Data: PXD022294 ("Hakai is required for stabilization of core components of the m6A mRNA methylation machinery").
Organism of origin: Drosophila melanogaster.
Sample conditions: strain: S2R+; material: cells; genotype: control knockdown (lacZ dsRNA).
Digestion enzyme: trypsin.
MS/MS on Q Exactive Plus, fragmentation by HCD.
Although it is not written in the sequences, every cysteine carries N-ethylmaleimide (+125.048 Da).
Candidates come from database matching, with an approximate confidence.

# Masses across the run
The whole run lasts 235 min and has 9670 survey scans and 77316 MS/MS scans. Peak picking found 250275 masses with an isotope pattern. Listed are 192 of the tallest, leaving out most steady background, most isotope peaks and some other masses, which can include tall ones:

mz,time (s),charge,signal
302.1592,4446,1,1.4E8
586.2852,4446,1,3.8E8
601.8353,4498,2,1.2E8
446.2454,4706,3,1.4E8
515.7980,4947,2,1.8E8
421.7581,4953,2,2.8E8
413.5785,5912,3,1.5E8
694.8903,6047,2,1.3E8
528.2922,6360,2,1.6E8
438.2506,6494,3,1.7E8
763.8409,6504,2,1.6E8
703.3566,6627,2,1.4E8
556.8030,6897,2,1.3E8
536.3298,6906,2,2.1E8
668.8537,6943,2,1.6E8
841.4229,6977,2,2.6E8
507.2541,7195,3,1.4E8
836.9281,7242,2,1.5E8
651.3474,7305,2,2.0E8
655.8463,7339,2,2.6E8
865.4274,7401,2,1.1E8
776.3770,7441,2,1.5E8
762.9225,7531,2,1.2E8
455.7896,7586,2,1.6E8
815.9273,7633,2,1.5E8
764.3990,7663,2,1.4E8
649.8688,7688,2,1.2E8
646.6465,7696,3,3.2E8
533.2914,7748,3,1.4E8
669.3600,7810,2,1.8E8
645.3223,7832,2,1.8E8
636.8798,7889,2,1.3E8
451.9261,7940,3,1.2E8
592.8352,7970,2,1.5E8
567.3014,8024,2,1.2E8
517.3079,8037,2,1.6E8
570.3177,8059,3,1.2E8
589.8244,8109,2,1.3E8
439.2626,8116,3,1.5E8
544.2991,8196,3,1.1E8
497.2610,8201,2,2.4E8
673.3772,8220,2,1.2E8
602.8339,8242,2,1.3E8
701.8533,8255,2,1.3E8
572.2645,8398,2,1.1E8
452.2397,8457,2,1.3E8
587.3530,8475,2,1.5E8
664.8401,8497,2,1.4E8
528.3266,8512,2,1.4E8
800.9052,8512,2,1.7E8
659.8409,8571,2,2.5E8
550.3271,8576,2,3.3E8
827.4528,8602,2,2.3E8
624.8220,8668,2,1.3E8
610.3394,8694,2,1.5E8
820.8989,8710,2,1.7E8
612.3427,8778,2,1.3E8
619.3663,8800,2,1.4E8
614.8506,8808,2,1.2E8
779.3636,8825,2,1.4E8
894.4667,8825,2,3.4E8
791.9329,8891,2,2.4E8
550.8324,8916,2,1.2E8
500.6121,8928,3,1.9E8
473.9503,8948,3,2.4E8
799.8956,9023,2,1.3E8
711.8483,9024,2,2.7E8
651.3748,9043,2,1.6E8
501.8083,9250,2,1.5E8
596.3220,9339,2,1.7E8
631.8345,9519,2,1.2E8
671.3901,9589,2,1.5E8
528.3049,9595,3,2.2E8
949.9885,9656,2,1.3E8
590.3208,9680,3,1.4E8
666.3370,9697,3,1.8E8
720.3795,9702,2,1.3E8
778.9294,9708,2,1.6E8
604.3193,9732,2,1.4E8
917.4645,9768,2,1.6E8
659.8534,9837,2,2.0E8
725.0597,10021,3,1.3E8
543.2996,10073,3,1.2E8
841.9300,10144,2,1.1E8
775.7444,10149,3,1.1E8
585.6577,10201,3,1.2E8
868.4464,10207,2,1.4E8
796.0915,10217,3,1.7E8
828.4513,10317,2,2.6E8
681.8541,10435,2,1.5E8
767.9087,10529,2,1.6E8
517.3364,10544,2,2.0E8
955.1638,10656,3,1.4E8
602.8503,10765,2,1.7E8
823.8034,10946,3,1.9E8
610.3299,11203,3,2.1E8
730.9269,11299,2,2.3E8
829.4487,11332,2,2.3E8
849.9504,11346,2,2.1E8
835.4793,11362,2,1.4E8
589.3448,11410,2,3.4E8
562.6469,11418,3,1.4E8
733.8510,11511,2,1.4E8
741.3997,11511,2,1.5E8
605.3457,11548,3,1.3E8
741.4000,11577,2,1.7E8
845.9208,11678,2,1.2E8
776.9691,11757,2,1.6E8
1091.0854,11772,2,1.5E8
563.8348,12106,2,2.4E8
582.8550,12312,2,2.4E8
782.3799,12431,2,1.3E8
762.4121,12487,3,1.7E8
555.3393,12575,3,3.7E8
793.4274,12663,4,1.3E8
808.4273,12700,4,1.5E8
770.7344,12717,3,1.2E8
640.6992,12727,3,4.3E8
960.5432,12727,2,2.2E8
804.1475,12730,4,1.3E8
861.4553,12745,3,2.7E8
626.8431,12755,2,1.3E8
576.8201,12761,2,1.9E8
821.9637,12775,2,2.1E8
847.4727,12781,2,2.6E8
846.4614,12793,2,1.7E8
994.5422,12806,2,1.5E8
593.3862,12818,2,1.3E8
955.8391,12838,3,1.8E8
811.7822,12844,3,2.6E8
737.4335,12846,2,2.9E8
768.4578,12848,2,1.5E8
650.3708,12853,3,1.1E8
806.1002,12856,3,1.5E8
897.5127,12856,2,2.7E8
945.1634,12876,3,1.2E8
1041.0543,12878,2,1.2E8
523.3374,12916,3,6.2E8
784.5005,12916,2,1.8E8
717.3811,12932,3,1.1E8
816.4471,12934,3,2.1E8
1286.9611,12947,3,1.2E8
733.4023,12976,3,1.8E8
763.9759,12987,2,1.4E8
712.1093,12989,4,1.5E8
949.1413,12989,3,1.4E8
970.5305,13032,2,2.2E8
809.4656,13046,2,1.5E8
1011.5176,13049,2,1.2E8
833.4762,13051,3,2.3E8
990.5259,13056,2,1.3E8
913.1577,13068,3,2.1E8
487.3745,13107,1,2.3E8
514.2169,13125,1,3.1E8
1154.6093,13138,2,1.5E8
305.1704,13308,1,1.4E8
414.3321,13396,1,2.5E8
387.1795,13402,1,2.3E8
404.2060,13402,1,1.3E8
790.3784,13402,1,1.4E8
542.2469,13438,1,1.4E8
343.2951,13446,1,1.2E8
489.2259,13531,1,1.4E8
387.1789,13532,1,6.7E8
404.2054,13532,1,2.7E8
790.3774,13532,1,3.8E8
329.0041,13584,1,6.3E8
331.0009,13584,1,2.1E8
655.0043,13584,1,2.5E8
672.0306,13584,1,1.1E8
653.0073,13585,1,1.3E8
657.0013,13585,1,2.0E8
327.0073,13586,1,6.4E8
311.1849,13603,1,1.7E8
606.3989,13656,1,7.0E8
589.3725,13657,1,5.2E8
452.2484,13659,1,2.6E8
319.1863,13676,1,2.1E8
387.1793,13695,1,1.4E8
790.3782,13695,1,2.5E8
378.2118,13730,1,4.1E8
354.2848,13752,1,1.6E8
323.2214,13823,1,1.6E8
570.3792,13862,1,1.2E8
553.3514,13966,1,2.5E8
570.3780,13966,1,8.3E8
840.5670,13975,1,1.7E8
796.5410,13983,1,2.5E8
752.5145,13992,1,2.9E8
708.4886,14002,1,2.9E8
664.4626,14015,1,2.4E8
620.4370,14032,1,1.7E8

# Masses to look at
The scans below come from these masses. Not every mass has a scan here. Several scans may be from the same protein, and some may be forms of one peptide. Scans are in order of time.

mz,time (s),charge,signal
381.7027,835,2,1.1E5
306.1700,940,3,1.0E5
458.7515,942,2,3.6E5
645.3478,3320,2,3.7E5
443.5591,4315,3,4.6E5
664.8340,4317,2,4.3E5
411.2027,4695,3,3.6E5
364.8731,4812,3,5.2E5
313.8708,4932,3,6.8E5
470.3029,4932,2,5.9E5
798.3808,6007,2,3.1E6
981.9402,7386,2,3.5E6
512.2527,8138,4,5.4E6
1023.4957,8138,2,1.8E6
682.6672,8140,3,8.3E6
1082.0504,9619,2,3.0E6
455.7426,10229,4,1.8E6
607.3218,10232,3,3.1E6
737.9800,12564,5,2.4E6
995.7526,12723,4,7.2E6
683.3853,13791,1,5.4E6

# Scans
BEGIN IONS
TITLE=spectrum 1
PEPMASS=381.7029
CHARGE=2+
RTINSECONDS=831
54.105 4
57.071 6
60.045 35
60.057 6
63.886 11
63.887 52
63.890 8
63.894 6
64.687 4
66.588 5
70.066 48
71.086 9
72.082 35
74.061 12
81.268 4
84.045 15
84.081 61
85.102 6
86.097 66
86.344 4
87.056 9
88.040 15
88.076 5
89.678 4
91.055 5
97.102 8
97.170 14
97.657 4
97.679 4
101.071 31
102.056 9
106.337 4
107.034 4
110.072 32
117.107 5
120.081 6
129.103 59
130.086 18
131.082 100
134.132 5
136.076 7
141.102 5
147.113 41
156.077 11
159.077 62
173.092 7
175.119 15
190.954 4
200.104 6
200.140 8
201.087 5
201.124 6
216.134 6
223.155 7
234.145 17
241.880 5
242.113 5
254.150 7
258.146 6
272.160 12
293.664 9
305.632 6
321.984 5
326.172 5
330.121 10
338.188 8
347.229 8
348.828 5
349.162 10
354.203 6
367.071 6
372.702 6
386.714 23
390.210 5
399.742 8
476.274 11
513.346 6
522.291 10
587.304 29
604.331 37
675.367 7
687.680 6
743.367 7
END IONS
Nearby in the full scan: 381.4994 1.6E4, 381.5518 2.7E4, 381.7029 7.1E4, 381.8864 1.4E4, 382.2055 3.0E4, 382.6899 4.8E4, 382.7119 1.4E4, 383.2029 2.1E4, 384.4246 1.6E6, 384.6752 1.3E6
Top hit: SAQELSK
Confidence: 99%
Lower-ranked matches: nothing close
Protein: Spectrin beta chain (beta-Spec, Q00963)
Assigned peaks:
a1 60.045
immonium E-H2O 84.045
immonium K-NH3 84.081
immonium L/I 86.097
immonium Q 101.071
immonium E 102.056
y1-H2O 129.103
y1-NH3 130.086
a2 131.082
y1 147.113
b2 159.077
y2-H2O 216.134
y2 234.145
y5-H2O^2 293.664
y6^2 338.188
y3 347.229
p-H2O^2 372.702
y4 476.274
y5-NH3 587.304
y5 604.331
y6 675.367

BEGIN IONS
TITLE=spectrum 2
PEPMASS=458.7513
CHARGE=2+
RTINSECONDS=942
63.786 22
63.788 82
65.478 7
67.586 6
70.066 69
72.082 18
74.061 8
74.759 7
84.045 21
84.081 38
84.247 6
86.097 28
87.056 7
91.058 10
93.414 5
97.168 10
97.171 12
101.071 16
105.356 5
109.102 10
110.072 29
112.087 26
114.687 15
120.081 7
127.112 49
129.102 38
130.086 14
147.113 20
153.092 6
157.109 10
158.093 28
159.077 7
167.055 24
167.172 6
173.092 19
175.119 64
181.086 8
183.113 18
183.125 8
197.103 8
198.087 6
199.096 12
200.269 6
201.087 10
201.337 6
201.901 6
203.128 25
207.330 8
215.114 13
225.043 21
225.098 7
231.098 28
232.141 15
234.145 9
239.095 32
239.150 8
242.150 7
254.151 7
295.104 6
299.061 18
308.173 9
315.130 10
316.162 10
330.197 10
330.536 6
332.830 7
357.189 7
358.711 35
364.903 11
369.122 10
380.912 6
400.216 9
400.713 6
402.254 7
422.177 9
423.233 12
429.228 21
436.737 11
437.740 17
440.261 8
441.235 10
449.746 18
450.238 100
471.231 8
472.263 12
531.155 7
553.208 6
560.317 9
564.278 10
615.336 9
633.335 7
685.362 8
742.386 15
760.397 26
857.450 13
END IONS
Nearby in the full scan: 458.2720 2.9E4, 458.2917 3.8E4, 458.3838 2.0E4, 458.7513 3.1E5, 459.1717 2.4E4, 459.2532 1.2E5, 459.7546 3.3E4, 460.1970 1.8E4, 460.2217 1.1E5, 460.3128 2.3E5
Top hit: RAENITGR
Confidence: 98%
Lower-ranked matches: nothing close
Protein: Spectrin beta chain (beta-Spec, Q00963)
Assigned peaks:
immonium T 74.061
immonium E-H2O 84.045
immonium L/I 86.097
immonium N 87.056
immonium R-NH3 112.087
y1-H2O 157.109
y1-NH3 158.093
y1 175.119
y2-NH3 215.114
y2 232.141
int AEN 315.130
y3-NH3 316.162
b3 357.189
p-H2O^2 449.746
p-NH3^2 450.238
b4 471.231
y5 560.317
b6 685.362
b7 742.386
y7 760.397

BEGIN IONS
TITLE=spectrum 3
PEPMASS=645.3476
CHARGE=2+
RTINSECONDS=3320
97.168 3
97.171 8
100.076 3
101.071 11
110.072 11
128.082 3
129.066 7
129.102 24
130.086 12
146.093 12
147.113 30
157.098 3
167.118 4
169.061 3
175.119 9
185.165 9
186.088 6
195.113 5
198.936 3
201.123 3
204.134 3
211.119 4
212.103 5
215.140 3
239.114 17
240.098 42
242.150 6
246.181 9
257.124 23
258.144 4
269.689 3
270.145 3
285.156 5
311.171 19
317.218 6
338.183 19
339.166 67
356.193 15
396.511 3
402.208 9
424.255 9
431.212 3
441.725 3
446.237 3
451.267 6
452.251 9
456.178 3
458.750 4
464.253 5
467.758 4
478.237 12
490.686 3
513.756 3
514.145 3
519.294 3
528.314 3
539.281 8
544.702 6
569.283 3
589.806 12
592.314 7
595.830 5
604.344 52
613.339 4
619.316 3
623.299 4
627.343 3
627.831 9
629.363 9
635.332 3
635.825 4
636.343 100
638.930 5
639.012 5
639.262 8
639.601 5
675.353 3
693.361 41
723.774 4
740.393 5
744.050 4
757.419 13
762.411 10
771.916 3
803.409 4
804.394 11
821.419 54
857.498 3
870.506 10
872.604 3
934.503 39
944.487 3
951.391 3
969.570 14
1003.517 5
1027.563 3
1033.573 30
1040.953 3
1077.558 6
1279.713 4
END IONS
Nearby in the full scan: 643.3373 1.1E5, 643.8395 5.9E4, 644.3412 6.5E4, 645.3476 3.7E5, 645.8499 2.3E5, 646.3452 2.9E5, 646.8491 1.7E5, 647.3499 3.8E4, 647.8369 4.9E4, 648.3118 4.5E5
Top hit: QQVIQTQM[Oxidation]AVK
Confidence: 99%
Lower-ranked matches: nothing close
Protein: Spectrin beta chain (beta-Spec, Q00963)
Assigned peaks:
a1 101.071
y1-H2O 129.102
y1-NH3 130.086
y1 147.113
b2-H2O 239.114
b2-NH3 240.098
int IQ 242.150
y2 246.181
b2 257.124
y3 317.218
b3-H2O 338.183
b3-NH3 339.166
b3 356.193
y7-H2O^2 402.208
b4-H2O 451.267
b4-NH3 452.251
y8-H2O^2 458.750
y4 464.253
y8^2 467.758
y5-CH4SO 528.314
y5 592.314
y6-CH4SO 629.363
p-H2O^2 636.343
y6-H2O 675.353
y6 693.361
y7-CH4SO 757.419
y7-H2O 803.409
y7-NH3 804.394
y7 821.419
y8-CH4SO 870.506
y8 934.503
y9-CH4SO 969.570
y9 1033.573

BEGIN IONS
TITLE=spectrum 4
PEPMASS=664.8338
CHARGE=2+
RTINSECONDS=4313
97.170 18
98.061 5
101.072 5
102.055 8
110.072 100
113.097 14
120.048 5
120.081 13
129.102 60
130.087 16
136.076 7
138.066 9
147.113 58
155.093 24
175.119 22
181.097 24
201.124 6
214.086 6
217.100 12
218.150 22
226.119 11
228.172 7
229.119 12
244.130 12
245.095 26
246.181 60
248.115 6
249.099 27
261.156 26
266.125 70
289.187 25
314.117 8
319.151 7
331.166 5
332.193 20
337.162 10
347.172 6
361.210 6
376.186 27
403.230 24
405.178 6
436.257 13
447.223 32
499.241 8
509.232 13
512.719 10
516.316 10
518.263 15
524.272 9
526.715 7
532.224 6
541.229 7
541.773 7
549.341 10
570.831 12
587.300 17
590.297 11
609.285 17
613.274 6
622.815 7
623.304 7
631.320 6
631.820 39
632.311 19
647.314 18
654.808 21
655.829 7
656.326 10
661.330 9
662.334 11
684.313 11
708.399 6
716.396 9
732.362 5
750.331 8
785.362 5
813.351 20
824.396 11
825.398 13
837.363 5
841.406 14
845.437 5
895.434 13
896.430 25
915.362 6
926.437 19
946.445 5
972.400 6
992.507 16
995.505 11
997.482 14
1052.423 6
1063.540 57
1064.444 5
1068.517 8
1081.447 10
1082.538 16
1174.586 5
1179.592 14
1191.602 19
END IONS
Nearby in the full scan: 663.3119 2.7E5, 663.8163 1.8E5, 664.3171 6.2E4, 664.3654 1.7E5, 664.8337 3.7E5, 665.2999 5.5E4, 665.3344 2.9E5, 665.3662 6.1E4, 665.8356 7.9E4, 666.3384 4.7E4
Top hit: HQAFEAEIAANK
Confidence: 99%
Lower-ranked matches: nothing close
Protein: Spectrin beta chain (beta-Spec, Q00963)
Assigned peaks:
immonium Q 101.072
immonium E 102.055
immonium H 110.072
immonium F 120.081
y1-H2O 129.102
y1-NH3 130.087
y1 147.113
y2-NH3 244.130
b2-H2O 248.115
b2-NH3 249.099
y2 261.156
b2 266.125
b3-H2O 319.151
y3 332.193
b3 337.162
int QAF 347.172
y4 403.230
b9^2 499.241
y5 516.316
y11-H2O^2 587.300
b5 613.274
p-H2O^2 655.829
p-NH3^2 656.326
b6 684.313
y7 716.396
a7 785.362
b7 813.351
y8 845.437
b8 926.437
y9 992.507
b9 997.482
y10 1063.540
b10 1068.517
y11-NH3 1174.586
y11 1191.602
Apparently also in the isolation window: M[Oxidation]PSVAYHYDVK, 2+, precursor 663.31. Ions: b2 245.095, y2 246.181, y3 361.210, y4 524.272, y5 661.330, y6 824.396, y7 895.434

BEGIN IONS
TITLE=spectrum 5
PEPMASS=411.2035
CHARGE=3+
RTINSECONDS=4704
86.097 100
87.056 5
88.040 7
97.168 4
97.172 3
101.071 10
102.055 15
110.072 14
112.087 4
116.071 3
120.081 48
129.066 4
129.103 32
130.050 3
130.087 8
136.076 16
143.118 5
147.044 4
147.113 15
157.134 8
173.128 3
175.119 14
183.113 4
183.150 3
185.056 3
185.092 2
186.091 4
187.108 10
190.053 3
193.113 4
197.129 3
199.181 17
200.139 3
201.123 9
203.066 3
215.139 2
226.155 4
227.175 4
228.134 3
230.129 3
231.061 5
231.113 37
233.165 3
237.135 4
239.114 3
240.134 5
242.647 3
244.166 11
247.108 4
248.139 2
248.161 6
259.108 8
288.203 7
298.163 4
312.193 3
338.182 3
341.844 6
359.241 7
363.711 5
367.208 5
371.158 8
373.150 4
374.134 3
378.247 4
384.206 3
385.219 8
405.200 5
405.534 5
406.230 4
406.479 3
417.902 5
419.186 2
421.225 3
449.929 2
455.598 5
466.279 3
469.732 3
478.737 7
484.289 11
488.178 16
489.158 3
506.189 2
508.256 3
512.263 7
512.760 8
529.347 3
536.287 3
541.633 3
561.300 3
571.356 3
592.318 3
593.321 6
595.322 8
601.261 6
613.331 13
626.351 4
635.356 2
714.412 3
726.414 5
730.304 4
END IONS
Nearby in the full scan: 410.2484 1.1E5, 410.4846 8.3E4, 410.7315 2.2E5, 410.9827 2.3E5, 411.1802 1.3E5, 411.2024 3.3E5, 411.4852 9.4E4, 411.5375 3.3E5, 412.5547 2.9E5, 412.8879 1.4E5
Top hit: QFDDLEVHTK
Confidence: 99%
Lower-ranked matches: nothing close
Protein: Spectrin beta chain (beta-Spec, Q00963)
Assigned peaks:
immonium L/I 86.097
immonium D 88.040
a1 101.071
immonium E 102.055
immonium H 110.072
y2-NH3^2 116.071
immonium F 120.081
y1-H2O 129.103
y1-NH3 130.087
y1 147.113
y3^2 193.113
int DD-CO 203.066
int DD 231.061
int VH 237.135
int HT 239.114
y4^2 242.647
a2 248.139
y2 248.161
b2-NH3 259.108
y5-H2O^2 298.163
int VHT 338.182
y6^2 363.711
y3-H2O 367.208
b3-H2O 373.150
b3-NH3 374.134
y3 385.219
p-H2O^3 405.200
p-H2O^3 13C 405.534
y7^2 421.225
y4-H2O 466.279
y8-H2O^2 469.732
y8^2 478.737
y4 484.289
b4-H2O 488.178
b4-NH3 489.158
b4 506.189
y5-H2O 595.322
b5-H2O 601.261
y5 613.331
y6 726.414
b6-H2O 730.304

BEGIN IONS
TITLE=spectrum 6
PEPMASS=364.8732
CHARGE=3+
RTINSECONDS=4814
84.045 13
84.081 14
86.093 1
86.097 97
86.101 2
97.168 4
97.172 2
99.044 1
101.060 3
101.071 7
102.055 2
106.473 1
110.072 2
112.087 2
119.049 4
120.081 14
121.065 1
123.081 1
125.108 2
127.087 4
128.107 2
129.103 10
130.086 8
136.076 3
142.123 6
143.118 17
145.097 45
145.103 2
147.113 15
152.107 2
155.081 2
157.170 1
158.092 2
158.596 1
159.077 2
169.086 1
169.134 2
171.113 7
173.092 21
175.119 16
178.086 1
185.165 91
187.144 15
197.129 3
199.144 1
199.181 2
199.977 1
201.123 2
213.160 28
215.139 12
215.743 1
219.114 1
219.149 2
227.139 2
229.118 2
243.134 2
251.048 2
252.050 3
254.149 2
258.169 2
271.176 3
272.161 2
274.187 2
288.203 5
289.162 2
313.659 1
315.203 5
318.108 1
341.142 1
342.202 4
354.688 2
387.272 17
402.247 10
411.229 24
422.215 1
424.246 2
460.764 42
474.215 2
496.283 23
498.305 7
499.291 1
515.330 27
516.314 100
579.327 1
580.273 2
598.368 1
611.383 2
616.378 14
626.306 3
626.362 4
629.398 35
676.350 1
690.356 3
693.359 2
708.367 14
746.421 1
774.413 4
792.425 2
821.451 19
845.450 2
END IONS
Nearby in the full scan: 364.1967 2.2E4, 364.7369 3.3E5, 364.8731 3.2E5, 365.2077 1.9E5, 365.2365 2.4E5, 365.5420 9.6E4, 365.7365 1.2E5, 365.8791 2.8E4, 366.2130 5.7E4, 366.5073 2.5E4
Top hit: TAVLERFEK
Confidence: 99%
Lower-ranked matches: nothing close
Protein: Spectrin beta chain (beta-Spec, Q00963)
Assigned peaks:
immonium E-H2O 84.045
immonium K-NH3 84.081
immonium L/I 86.097
immonium E 102.055
immonium R-NH3 112.087
immonium F 120.081
y1-H2O 129.103
y1-NH3 130.086
a2 145.097
y1 147.113
b2-H2O 155.081
b2 173.092
b3-H2O 254.149
b3 272.161
int VLE 342.202
y5^2 354.688
y6^2 411.229
y7^2 460.764
y8^2 496.283
int VLER 498.305
y4 579.327
y5-H2O 690.356
y5 708.367
y6 821.451

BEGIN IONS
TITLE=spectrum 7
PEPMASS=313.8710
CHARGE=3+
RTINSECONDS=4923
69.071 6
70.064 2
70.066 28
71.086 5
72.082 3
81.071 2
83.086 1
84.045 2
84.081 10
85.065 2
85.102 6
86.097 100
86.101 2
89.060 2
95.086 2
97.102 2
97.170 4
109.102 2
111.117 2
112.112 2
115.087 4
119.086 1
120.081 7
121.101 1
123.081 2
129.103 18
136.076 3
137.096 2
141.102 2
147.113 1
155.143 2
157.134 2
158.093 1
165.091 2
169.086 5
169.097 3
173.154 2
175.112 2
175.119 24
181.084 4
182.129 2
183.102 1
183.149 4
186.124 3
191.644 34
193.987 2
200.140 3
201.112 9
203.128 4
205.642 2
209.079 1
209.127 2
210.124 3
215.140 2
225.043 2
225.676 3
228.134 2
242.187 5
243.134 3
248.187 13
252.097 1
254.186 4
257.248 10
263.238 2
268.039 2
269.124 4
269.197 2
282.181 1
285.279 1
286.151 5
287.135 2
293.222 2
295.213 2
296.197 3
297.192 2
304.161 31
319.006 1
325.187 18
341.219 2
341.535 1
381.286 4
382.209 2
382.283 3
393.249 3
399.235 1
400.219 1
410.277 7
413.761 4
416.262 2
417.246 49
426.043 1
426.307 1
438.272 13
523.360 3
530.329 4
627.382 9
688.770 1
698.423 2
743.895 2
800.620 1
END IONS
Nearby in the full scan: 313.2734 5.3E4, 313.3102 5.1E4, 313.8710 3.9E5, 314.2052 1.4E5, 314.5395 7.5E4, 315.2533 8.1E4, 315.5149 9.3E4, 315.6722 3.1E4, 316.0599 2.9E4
Top hit: IKAPLLER
Confidence: 99%
Lower-ranked matches: nothing close
Protein: Spectrin beta chain (beta-Spec, Q00963)
Assigned peaks:
immonium P 70.066
immonium E-H2O 84.045
immonium K-NH3 84.081
immonium L/I 86.097
int AP-CO 141.102
y1-NH3 158.093
int AP 169.097
y1 175.119
int KA 200.140
b4^2 205.642
y3^2 209.127
int LE-CO 215.140
b2 242.187
int LE 243.134
int APL 282.181
y2-H2O 286.151
y2-NH3 287.135
b3-H2O 295.213
b3-NH3 296.197
int KAP 297.192
y2 304.161
a4 382.283
b4-NH3 393.249
y3-H2O 399.235
y3-NH3 400.219
b4 410.277
y7^2 413.761
y3 417.246
b5 523.360
y4 530.329
y5 627.382
y6 698.423

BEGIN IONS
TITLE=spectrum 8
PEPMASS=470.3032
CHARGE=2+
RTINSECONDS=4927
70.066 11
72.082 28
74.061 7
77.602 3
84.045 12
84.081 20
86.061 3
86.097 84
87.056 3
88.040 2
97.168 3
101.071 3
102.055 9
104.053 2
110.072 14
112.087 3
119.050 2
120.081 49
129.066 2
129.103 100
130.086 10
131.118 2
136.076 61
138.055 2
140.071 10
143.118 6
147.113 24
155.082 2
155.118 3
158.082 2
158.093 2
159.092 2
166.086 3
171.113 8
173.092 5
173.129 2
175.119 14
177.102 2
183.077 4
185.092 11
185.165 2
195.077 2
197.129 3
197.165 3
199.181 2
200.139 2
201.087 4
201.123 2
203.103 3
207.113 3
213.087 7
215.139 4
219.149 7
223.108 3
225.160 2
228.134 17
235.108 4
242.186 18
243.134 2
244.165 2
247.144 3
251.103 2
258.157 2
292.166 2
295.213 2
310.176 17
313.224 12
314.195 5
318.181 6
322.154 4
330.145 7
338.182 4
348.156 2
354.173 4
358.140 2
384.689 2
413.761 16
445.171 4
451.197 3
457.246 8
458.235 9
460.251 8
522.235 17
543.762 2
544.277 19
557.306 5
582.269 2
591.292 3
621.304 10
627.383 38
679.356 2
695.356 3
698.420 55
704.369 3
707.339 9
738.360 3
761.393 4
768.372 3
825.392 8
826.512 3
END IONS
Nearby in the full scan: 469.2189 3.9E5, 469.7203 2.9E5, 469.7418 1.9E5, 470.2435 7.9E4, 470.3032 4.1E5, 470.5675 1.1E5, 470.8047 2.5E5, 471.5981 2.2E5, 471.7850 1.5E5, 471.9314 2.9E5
Same neutral mass as scan 7, in a different charge state and at about the same time. Shared peaks include scan 7's b2, y1, y5, y6 and y7^2.
Top hit: IKAPLLER
Confidence: 85%
Lower-ranked matches: nothing close
Protein: Spectrin beta chain (beta-Spec, Q00963)
Assigned peaks:
immonium P 70.066
immonium E-H2O 84.045
immonium K-NH3 84.081
immonium L/I 86.097
immonium E 102.055
immonium R-NH3 112.087
y1-NH3 158.093
y1 175.119
b4-NH3^2 197.129
b2-NH3 225.160
b2 242.186
b3-H2O 295.213
b3 313.224
y5^2 314.195
y7^2 413.761
y5 627.383
y6 698.420
y7 826.512
Apparently also in the isolation window: LGFVAEM[Oxidation]R, 2+, precursor 469.74. Ions: b2 171.113, b3 318.181, y2 322.154, y3 451.197, y4 522.235, y5 621.304, y6 768.372, y7 825.392

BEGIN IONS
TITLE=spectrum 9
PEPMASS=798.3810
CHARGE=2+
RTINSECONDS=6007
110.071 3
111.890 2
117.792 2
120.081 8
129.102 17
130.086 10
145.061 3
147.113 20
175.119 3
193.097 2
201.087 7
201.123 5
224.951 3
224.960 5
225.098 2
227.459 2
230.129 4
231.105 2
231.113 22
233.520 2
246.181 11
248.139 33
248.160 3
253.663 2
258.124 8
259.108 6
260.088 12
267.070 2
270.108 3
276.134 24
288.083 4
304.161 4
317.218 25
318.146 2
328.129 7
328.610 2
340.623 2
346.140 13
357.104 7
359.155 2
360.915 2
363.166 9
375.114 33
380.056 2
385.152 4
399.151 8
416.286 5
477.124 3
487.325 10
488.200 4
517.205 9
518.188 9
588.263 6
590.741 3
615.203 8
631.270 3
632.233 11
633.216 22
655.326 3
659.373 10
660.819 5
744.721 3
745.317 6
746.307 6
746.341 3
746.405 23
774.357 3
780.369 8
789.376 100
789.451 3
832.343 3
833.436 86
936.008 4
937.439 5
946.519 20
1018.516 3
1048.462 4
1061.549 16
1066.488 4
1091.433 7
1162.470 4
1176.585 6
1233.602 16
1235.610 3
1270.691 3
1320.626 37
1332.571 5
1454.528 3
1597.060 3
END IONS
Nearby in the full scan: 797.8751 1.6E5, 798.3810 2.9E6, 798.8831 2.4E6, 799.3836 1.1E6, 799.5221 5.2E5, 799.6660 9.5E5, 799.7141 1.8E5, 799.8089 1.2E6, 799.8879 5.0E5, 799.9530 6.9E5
Top hit: QFSGDDISSGDAVAVK
Confidence: 99%
Lower-ranked matches: nothing close
Protein: Spectrin beta chain (beta-Spec, Q00963)
Assigned peaks:
immonium F 120.081
y1-H2O 129.102
y1-NH3 130.086
int SG 145.061
y1 147.113
int IS 201.123
y2 246.181
a2 248.139
b2-H2O 258.124
b2-NH3 259.108
int SGD 260.088
b2 276.134
int GDD 288.083
y3 317.218
b3-NH3 346.140
b3 363.166
int SGDD 375.114
y4 416.286
y5 487.325
b5-H2O 517.205
b5-NH3 518.188
b6-H2O 632.233
b6-NH3 633.216
y7 659.373
y14^2 660.819
b7-H2O 745.317
b7-NH3 746.307
y8 746.405
p-H2O^2 789.376
b8-H2O 832.343
y9 833.436
y10 946.519
y11 1061.549
b11-H2O 1091.433
b12-H2O 1162.470
y12 1176.585
y13 1233.602
y14 1320.626
b14-H2O 1332.571

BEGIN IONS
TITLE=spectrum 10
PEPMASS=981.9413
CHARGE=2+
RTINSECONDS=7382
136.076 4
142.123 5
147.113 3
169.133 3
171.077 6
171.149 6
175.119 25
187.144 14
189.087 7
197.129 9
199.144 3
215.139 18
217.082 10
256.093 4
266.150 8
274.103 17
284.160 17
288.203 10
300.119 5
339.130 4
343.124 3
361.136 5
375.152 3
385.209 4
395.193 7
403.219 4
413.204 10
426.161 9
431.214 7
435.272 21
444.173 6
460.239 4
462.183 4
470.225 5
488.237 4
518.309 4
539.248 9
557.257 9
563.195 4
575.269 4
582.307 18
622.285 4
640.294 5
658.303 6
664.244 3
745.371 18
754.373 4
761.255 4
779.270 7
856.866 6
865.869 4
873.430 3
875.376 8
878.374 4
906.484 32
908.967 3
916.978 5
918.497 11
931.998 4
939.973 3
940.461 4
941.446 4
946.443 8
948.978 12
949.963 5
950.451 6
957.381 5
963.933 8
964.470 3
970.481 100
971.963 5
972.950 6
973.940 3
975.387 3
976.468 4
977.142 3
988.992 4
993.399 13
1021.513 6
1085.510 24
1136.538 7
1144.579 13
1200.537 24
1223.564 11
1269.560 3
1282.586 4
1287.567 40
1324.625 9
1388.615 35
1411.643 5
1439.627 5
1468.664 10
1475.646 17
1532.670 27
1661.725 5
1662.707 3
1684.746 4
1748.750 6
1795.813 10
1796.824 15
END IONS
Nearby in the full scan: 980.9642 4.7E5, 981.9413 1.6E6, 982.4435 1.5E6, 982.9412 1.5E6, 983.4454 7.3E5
Top hit: LTSEGSTSDDPQYM[Oxidation]FLR
Confidence: 99%
Lower-ranked matches: nothing close
Protein: Spectrin beta chain (beta-Spec, Q00963)
Assigned peaks:
immonium Y 136.076
int TS-H2O 171.077
y1 175.119
a2 187.144
int TS 189.087
b2-H2O 197.129
b2 215.139
int SE 217.082
int SEG-H2O 256.093
int SEG 274.103
b3-H2O 284.160
y2 288.203
int SEGS 361.136
int TSEG 375.152
a4 403.219
b4-H2O 413.204
b4 431.214
y3 435.272
a5 460.239
b5-H2O 470.225
b5 488.237
y4-CH4SO 518.309
b6-H2O 557.257
b6 575.269
y4 582.307
b7-H2O 658.303
y5 745.371
y15-H2O^2 865.869
y6 873.430
b9 878.374
y7-CH4SO 906.484
y7 970.481
b10-H2O 975.387
b10 993.399
y8-CH4SO 1021.513
y8 1085.510
y9-CH4SO 1136.538
y9 1200.537
y10-CH4SO 1223.564
y10-H2O 1269.560
y10 1287.567
y11-CH4SO 1324.625
y11 1388.615
y12-CH4SO 1411.643
y13-CH4SO 1468.664
y12 1475.646
y13 1532.670
y14 1661.725
y15-CH4SO 1684.746
y15 1748.750

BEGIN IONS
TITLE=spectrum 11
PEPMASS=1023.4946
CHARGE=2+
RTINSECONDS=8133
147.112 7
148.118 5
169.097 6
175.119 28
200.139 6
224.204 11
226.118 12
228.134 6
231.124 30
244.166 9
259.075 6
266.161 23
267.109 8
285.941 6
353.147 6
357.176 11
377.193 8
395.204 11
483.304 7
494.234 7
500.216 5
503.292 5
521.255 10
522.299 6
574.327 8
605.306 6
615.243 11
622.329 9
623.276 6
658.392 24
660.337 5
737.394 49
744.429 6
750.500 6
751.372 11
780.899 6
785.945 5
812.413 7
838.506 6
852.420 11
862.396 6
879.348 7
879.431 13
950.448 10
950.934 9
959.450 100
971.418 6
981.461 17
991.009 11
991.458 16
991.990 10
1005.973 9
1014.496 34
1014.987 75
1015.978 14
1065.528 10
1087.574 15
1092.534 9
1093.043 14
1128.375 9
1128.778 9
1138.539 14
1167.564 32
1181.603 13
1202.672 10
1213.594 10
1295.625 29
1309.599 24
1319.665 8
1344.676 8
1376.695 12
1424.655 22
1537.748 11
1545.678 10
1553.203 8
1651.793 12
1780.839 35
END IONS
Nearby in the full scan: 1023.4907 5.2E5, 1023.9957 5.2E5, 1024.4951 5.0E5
Top hit: KHENLEQSVEDYANTIR
Confidence: 99%
Lower-ranked matches: nothing close
Protein: Spectrin beta chain (beta-Spec, Q00963)
Assigned peaks:
y1 175.119
int NL-CO 200.139
int NL 228.134
b2 266.161
int HE 267.109
int ENL 357.176
b3-H2O 377.193
b3 395.204
int HENL 494.234
y4 503.292
y5 574.327
b5-NH3 605.306
b5 622.329
y6 737.394
b6 751.372
y7 852.420
b7-NH3 862.396
b7 879.431
y16-H2O^2 950.448
y16-NH3^2 950.934
y16^2 959.450
y8 981.461
p-H2O^2 1014.496
p-NH3^2 1014.987
b9 1065.528
y10 1167.564
y11 1295.625
b11 1309.599
y12 1424.655
y13 1537.748
y14 1651.793
y15 1780.839

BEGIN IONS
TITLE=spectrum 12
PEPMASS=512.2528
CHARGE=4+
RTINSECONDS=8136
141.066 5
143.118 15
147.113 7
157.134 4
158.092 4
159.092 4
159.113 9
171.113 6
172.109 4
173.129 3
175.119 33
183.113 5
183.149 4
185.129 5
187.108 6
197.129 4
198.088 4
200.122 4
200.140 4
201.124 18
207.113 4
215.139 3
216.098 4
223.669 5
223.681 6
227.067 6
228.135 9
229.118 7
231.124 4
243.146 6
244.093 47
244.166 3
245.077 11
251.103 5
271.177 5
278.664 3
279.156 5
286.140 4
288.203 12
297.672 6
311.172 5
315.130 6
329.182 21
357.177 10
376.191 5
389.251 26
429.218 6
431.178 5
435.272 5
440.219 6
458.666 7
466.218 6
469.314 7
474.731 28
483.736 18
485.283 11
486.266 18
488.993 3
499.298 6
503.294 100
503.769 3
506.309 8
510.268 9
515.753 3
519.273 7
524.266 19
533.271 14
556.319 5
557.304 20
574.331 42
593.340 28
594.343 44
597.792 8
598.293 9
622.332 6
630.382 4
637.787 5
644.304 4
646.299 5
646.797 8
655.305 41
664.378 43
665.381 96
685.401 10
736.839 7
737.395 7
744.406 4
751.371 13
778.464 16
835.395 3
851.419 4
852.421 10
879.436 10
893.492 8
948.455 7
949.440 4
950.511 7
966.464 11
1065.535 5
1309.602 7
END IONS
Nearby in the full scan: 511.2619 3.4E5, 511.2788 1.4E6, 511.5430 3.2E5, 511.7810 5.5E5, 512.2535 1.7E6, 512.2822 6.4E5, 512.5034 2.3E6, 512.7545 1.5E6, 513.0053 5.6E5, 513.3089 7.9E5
Same neutral mass as scan 11, in a different charge state and at about the same time. Shared peaks include scan 11's b7, b9, b11, y1, y4, y5, y6 and y7.
Top hit: KHENLEQSVEDYANTIR
Confidence: 99%
Lower-ranked matches: nothing close
Protein: Spectrin beta chain (beta-Spec, Q00963)
Assigned peaks:
y1-NH3 158.092
int SV-CO 159.113
y1 175.119
int SV 187.108
int TI-H2O 197.129
int QS-H2O 198.088
int NL-CO 200.140
int VE-CO 201.124
int TI 215.139
int QS 216.098
int ED-H2O 227.067
int NL 228.135
int VE 229.118
y4-H2O^2 243.146
int ED 245.077
y2-NH3 271.177
y5-H2O^2 278.664
y5-NH3^2 279.156
y2 288.203
int NTI-H2O 311.172
int NTI 329.182
b6^2 376.191
y3 389.251
int SVED 431.178
b7^2 440.219
b8-H2O^2 474.731
b8^2 483.736
y4-H2O 485.283
y4-NH3 486.266
y4 503.294
b9-H2O^2 524.266
b9^2 533.271
y5-H2O 556.319
y5-NH3 557.304
y5 574.331
b10^2 597.792
b10^2 13C 598.293
b5 622.332
b11-H2O^2 646.299
b11-NH3^2 646.797
b11^2 655.305
b12^2 736.839
y6 737.395
b6 751.371
y7-NH3 835.395
y7 852.421
b7 879.436
b8-H2O 948.455
b8-NH3 949.440
b8 966.464
b9 1065.535
b11 1309.602
Apparently also in the isolation window: AGDIASAFLR, 2+, precursor 510.78. Ions: b3 244.093, b4 357.177, y3 435.272, y4 506.309, y5 593.340, y6 664.378

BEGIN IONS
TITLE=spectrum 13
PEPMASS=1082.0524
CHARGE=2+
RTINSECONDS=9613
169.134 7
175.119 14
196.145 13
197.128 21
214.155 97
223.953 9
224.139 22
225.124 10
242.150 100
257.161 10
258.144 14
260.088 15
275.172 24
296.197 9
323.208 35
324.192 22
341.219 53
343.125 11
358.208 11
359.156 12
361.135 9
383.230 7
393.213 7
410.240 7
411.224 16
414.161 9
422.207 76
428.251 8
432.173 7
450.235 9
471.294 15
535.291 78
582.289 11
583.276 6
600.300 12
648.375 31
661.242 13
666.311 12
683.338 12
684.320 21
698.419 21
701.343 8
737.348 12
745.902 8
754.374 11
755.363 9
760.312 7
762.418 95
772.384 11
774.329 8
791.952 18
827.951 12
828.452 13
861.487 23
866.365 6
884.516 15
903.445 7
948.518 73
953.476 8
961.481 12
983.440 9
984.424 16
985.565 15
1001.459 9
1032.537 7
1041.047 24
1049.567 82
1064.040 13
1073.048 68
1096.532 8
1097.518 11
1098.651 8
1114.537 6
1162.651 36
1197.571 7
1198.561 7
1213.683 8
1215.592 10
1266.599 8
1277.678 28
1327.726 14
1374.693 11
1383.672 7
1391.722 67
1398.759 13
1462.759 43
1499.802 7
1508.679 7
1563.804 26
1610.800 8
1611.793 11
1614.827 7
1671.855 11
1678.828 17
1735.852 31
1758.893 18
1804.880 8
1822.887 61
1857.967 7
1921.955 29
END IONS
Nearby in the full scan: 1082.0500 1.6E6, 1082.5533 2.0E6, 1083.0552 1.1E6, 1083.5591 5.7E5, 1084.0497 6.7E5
Top hit: QIVSGDTANDLTSVNILM[Oxidation]QK
Confidence: 99%
Lower-ranked matches: nothing close
Protein: Spectrin beta chain (beta-Spec, Q00963)
Assigned peaks:
a2 214.155
b2-H2O 224.139
b2-NH3 225.124
b2 242.150
y2-H2O 257.161
y2-NH3 258.144
int SGD 260.088
y2 275.172
b3-H2O 323.208
b3-NH3 324.192
b3 341.219
y3-CH4SO 358.208
int VSGD 359.156
int SGDT 361.135
b4-H2O 410.240
b4-NH3 411.224
y3 422.207
b4 428.251
y4-CH4SO 471.294
y4 535.291
b6-H2O 582.289
b6-NH3 583.276
b6 600.300
y5 648.375
b7-H2O 683.338
b7-NH3 684.320
y6-CH4SO 698.419
b7 701.343
b8-H2O 754.374
b8-NH3 755.363
y6 762.418
b8 772.384
y7 861.487
y8-CH4SO 884.516
y8 948.518
y18^2 961.481
b10-H2O 983.440
b10-NH3 984.424
y9-CH4SO 985.565
b10 1001.459
y9-NH3 1032.537
y9 1049.567
p-H2O^2 1073.048
b11-H2O 1096.532
b11-NH3 1097.518
y10-CH4SO 1098.651
b11 1114.537
y10 1162.651
b12-H2O 1197.571
b12-NH3 1198.561
y11-CH4SO 1213.683
b12 1215.592
y11 1277.678
y12-CH4SO 1327.726
y12-NH3 1374.693
b14-H2O 1383.672
y12 1391.722
y13-CH4SO 1398.759
y13 1462.759
y14-CH4SO 1499.802
y14 1563.804
b16-H2O 1610.800
b16-NH3 1611.793
y15-CH4SO 1614.827
y16-CH4SO 1671.855
y15 1678.828
y16 1735.852
y17-CH4SO 1758.893
y17-H2O 1804.880
y17 1822.887
y18-CH4SO 1857.967
y18 1921.955

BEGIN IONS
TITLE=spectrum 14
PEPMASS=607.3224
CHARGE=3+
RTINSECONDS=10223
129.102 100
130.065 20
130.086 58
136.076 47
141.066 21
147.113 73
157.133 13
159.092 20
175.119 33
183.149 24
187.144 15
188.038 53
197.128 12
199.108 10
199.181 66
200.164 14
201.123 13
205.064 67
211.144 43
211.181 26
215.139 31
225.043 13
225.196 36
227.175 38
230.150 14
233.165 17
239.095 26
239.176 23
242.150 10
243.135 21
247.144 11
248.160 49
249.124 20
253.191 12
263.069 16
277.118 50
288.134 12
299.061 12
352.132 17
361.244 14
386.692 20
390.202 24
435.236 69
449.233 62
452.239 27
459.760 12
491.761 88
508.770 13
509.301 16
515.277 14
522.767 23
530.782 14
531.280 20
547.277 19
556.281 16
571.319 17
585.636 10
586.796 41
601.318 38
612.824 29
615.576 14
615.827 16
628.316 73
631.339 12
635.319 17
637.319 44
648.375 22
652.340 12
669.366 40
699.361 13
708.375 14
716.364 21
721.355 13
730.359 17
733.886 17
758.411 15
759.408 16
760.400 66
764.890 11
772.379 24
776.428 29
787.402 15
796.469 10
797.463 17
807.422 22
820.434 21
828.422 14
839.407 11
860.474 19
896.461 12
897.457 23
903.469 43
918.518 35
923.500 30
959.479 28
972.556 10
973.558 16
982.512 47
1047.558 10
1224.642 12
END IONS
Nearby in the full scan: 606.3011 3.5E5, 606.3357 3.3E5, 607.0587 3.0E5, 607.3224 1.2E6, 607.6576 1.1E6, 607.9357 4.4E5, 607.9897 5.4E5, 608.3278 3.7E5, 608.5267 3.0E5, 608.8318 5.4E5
Top hit: FLRDLDHFQTWLTK
Confidence: 99%
Lower-ranked matches: nothing close
Protein: Spectrin beta chain (beta-Spec, Q00963)
Assigned peaks:
y1-H2O 129.102
y1-NH3 130.086
y1 147.113
immonium W 159.092
y2-H2O 230.150
a2 233.165
y2 248.160
y3 361.244
b7^2 449.233
b8^2 522.767
y8^2 530.782
b9^2 586.796
p-H2O^3 601.318
b10-H2O^2 628.316
y5-NH3 631.339
b10^2 637.319
y5 648.375
b11-H2O^2 721.355
b11^2 730.359
y6-NH3 759.408
b6 760.400
y6 776.428
b13-H2O^2 828.422
b7 897.457
y7 923.500
Apparently also in the isolation window: GM[Oxidation]FEILEPLHAM[Oxidation]LER, 3+, precursor 606.64. Ions: y1 175.119, b2 205.064, b3 352.132, y5 635.319, y6 772.379, y8 982.512, y10 1224.642

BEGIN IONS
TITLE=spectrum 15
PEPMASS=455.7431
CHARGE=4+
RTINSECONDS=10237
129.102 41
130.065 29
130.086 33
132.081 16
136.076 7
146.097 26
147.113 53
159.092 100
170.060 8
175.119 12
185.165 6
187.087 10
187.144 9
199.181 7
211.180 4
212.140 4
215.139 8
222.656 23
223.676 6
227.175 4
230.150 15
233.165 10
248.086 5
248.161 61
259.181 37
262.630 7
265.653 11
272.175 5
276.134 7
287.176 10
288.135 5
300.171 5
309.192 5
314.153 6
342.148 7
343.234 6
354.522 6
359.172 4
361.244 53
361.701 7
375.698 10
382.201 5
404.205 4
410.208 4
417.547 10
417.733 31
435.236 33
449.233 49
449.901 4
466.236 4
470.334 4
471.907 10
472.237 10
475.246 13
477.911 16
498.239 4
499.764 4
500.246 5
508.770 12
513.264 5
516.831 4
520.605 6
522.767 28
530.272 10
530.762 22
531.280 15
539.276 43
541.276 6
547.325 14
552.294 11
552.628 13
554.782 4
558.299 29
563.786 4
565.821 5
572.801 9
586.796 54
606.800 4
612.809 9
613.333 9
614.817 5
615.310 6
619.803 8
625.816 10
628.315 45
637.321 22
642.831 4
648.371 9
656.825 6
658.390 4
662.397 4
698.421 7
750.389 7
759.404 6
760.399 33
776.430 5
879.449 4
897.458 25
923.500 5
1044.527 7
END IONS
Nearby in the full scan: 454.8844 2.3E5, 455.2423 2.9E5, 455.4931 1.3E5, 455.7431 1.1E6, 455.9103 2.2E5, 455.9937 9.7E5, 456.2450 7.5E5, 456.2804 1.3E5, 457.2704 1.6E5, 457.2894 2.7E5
The same neutral mass as scan 14, in a different charge state and at about the same time. Shared peaks include scan 14's b9^2, b10^2, y1, y2, y3, y5, y6 and y7.
Top hit: FLRDLDHFQTWLTK
Confidence: 99%
Lower-ranked matches: nothing close
Protein: Spectrin beta chain (beta-Spec, Q00963)
Assigned peaks:
y1-H2O 129.102
y1-NH3 130.086
y1 147.113
immonium W 159.092
int LT-CO 187.144
int LT 215.139
y2-H2O 230.150
a2 233.165
y2 248.161
y4-NH3^2 265.653
int WL-CO 272.175
int FQ 276.134
int TW 288.135
int WL 300.171
y3-H2O 343.234
y3 361.244
b7^2 449.233
int RDLD 500.246
y12^3 520.605
b8^2 522.767
y4 547.325
y13^3 558.299
b9^2 586.796
b10-H2O^2 628.315
b10^2 637.321
y5 648.371
y6-NH3 759.404
b6 760.399
y6 776.430
b7-H2O 879.449
b7 897.458
y7 923.500
b8 1044.527

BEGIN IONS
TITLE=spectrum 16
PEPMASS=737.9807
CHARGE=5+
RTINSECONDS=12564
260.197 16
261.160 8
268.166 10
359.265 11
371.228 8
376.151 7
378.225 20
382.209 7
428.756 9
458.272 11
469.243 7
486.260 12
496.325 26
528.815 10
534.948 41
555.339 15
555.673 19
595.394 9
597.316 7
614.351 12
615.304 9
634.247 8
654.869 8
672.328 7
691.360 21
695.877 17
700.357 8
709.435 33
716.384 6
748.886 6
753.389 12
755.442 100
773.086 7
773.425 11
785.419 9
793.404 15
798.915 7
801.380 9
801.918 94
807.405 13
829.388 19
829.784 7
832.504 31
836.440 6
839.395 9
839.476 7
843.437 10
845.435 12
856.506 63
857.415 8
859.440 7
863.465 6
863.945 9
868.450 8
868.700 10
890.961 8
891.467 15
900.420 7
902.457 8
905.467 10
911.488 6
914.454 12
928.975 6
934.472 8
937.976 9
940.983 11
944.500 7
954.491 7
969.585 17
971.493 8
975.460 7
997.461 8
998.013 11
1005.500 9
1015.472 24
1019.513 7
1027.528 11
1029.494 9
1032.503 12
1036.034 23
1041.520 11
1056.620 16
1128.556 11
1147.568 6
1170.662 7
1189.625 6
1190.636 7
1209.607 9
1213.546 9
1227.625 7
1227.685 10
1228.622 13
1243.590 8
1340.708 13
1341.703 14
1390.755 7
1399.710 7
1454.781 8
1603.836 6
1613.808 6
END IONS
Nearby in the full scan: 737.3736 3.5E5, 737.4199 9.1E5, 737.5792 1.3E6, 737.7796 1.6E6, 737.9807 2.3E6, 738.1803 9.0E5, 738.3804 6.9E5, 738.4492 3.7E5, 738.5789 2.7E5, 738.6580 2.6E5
Top hit: DVEDEKLWIDEKLPVANSPDYGNSLFNVHVLK via the M+2 peak
Confidence: 99%
Lower-ranked matches: nothing close
Protein: Spectrin beta chain (beta-Spec, Q00963)
Assigned peaks:
y2 260.197
int LF 261.160
int PVA 268.166
y3 359.265
int EKL 371.228
int PDY 376.151
int PVAN 382.209
y7^2 428.756
int PVANS 469.243
y4 496.325
y9^2 528.815
y14^3 534.948
y5 595.394
y11^2 614.351
int PDYGNS 634.247
y12^2 695.877
y6 709.435
y13^2 753.389
y14-NH3^2 793.404
y14^2 801.918
b13^2 807.405
b7 829.388
y7-NH3 839.476
y15^2 845.435
y7 856.506
y16^2 902.457
b15^2 905.467
y17-H2O^2 928.975
y17^2 937.976
b16^2 940.983
y8 969.585
b8-H2O 997.461
b17^2 998.013
b8 1015.472
y19-NH3^2 1027.528
y19^2 1036.034
b18^2 1041.520
y9 1056.620
b9 1128.556
b20^2 1147.568
y10 1170.662
y11 1227.685
p^3 1228.622
b10 1243.590
y12 1390.755
b13 1613.808

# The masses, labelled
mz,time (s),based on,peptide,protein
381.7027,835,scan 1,SAQELSK,beta-Spec
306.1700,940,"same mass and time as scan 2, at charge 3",RAENITGR,beta-Spec
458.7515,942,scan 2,RAENITGR,beta-Spec
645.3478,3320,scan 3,QQVIQTQM[Oxidation]AVK,beta-Spec
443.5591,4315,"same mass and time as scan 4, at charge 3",HQAFEAEIAANK,beta-Spec
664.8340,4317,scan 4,HQAFEAEIAANK,beta-Spec
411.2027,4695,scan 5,QFDDLEVHTK,beta-Spec
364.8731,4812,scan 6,TAVLERFEK,beta-Spec
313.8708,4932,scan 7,IKAPLLER,beta-Spec
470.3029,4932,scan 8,IKAPLLER,beta-Spec
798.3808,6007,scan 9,QFSGDDISSGDAVAVK,beta-Spec
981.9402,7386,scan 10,LTSEGSTSDDPQYM[Oxidation]FLR,beta-Spec
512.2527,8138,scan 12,KHENLEQSVEDYANTIR,beta-Spec
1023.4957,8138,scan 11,KHENLEQSVEDYANTIR,beta-Spec
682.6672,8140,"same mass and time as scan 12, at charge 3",KHENLEQSVEDYANTIR,beta-Spec
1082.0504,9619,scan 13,QIVSGDTANDLTSVNILM[Oxidation]QK,beta-Spec
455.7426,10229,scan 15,FLRDLDHFQTWLTK,beta-Spec
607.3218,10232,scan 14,FLRDLDHFQTWLTK,beta-Spec
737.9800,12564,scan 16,DVEDEKLWIDEKLPVANSPDYGNSLFNVHVLK via the M+2 peak,beta-Spec
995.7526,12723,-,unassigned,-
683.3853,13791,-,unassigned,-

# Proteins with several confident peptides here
- Scans 1, 2, 3, 4, 5, 6, 7, 8, 9, 10, 11, 12, 13, 14, 15 and 16: 13 peptides of Spectrin beta chain (beta-Spec, Q00963). These scans cover residues 1064-1077, 1125-1141, 1249-1256, 1316-1327, 1336-1342, 1361-1370, 1402-1432, 1463-1479, 1495-1526, 1634-1650 and 1658-1673 of its 2291 residues.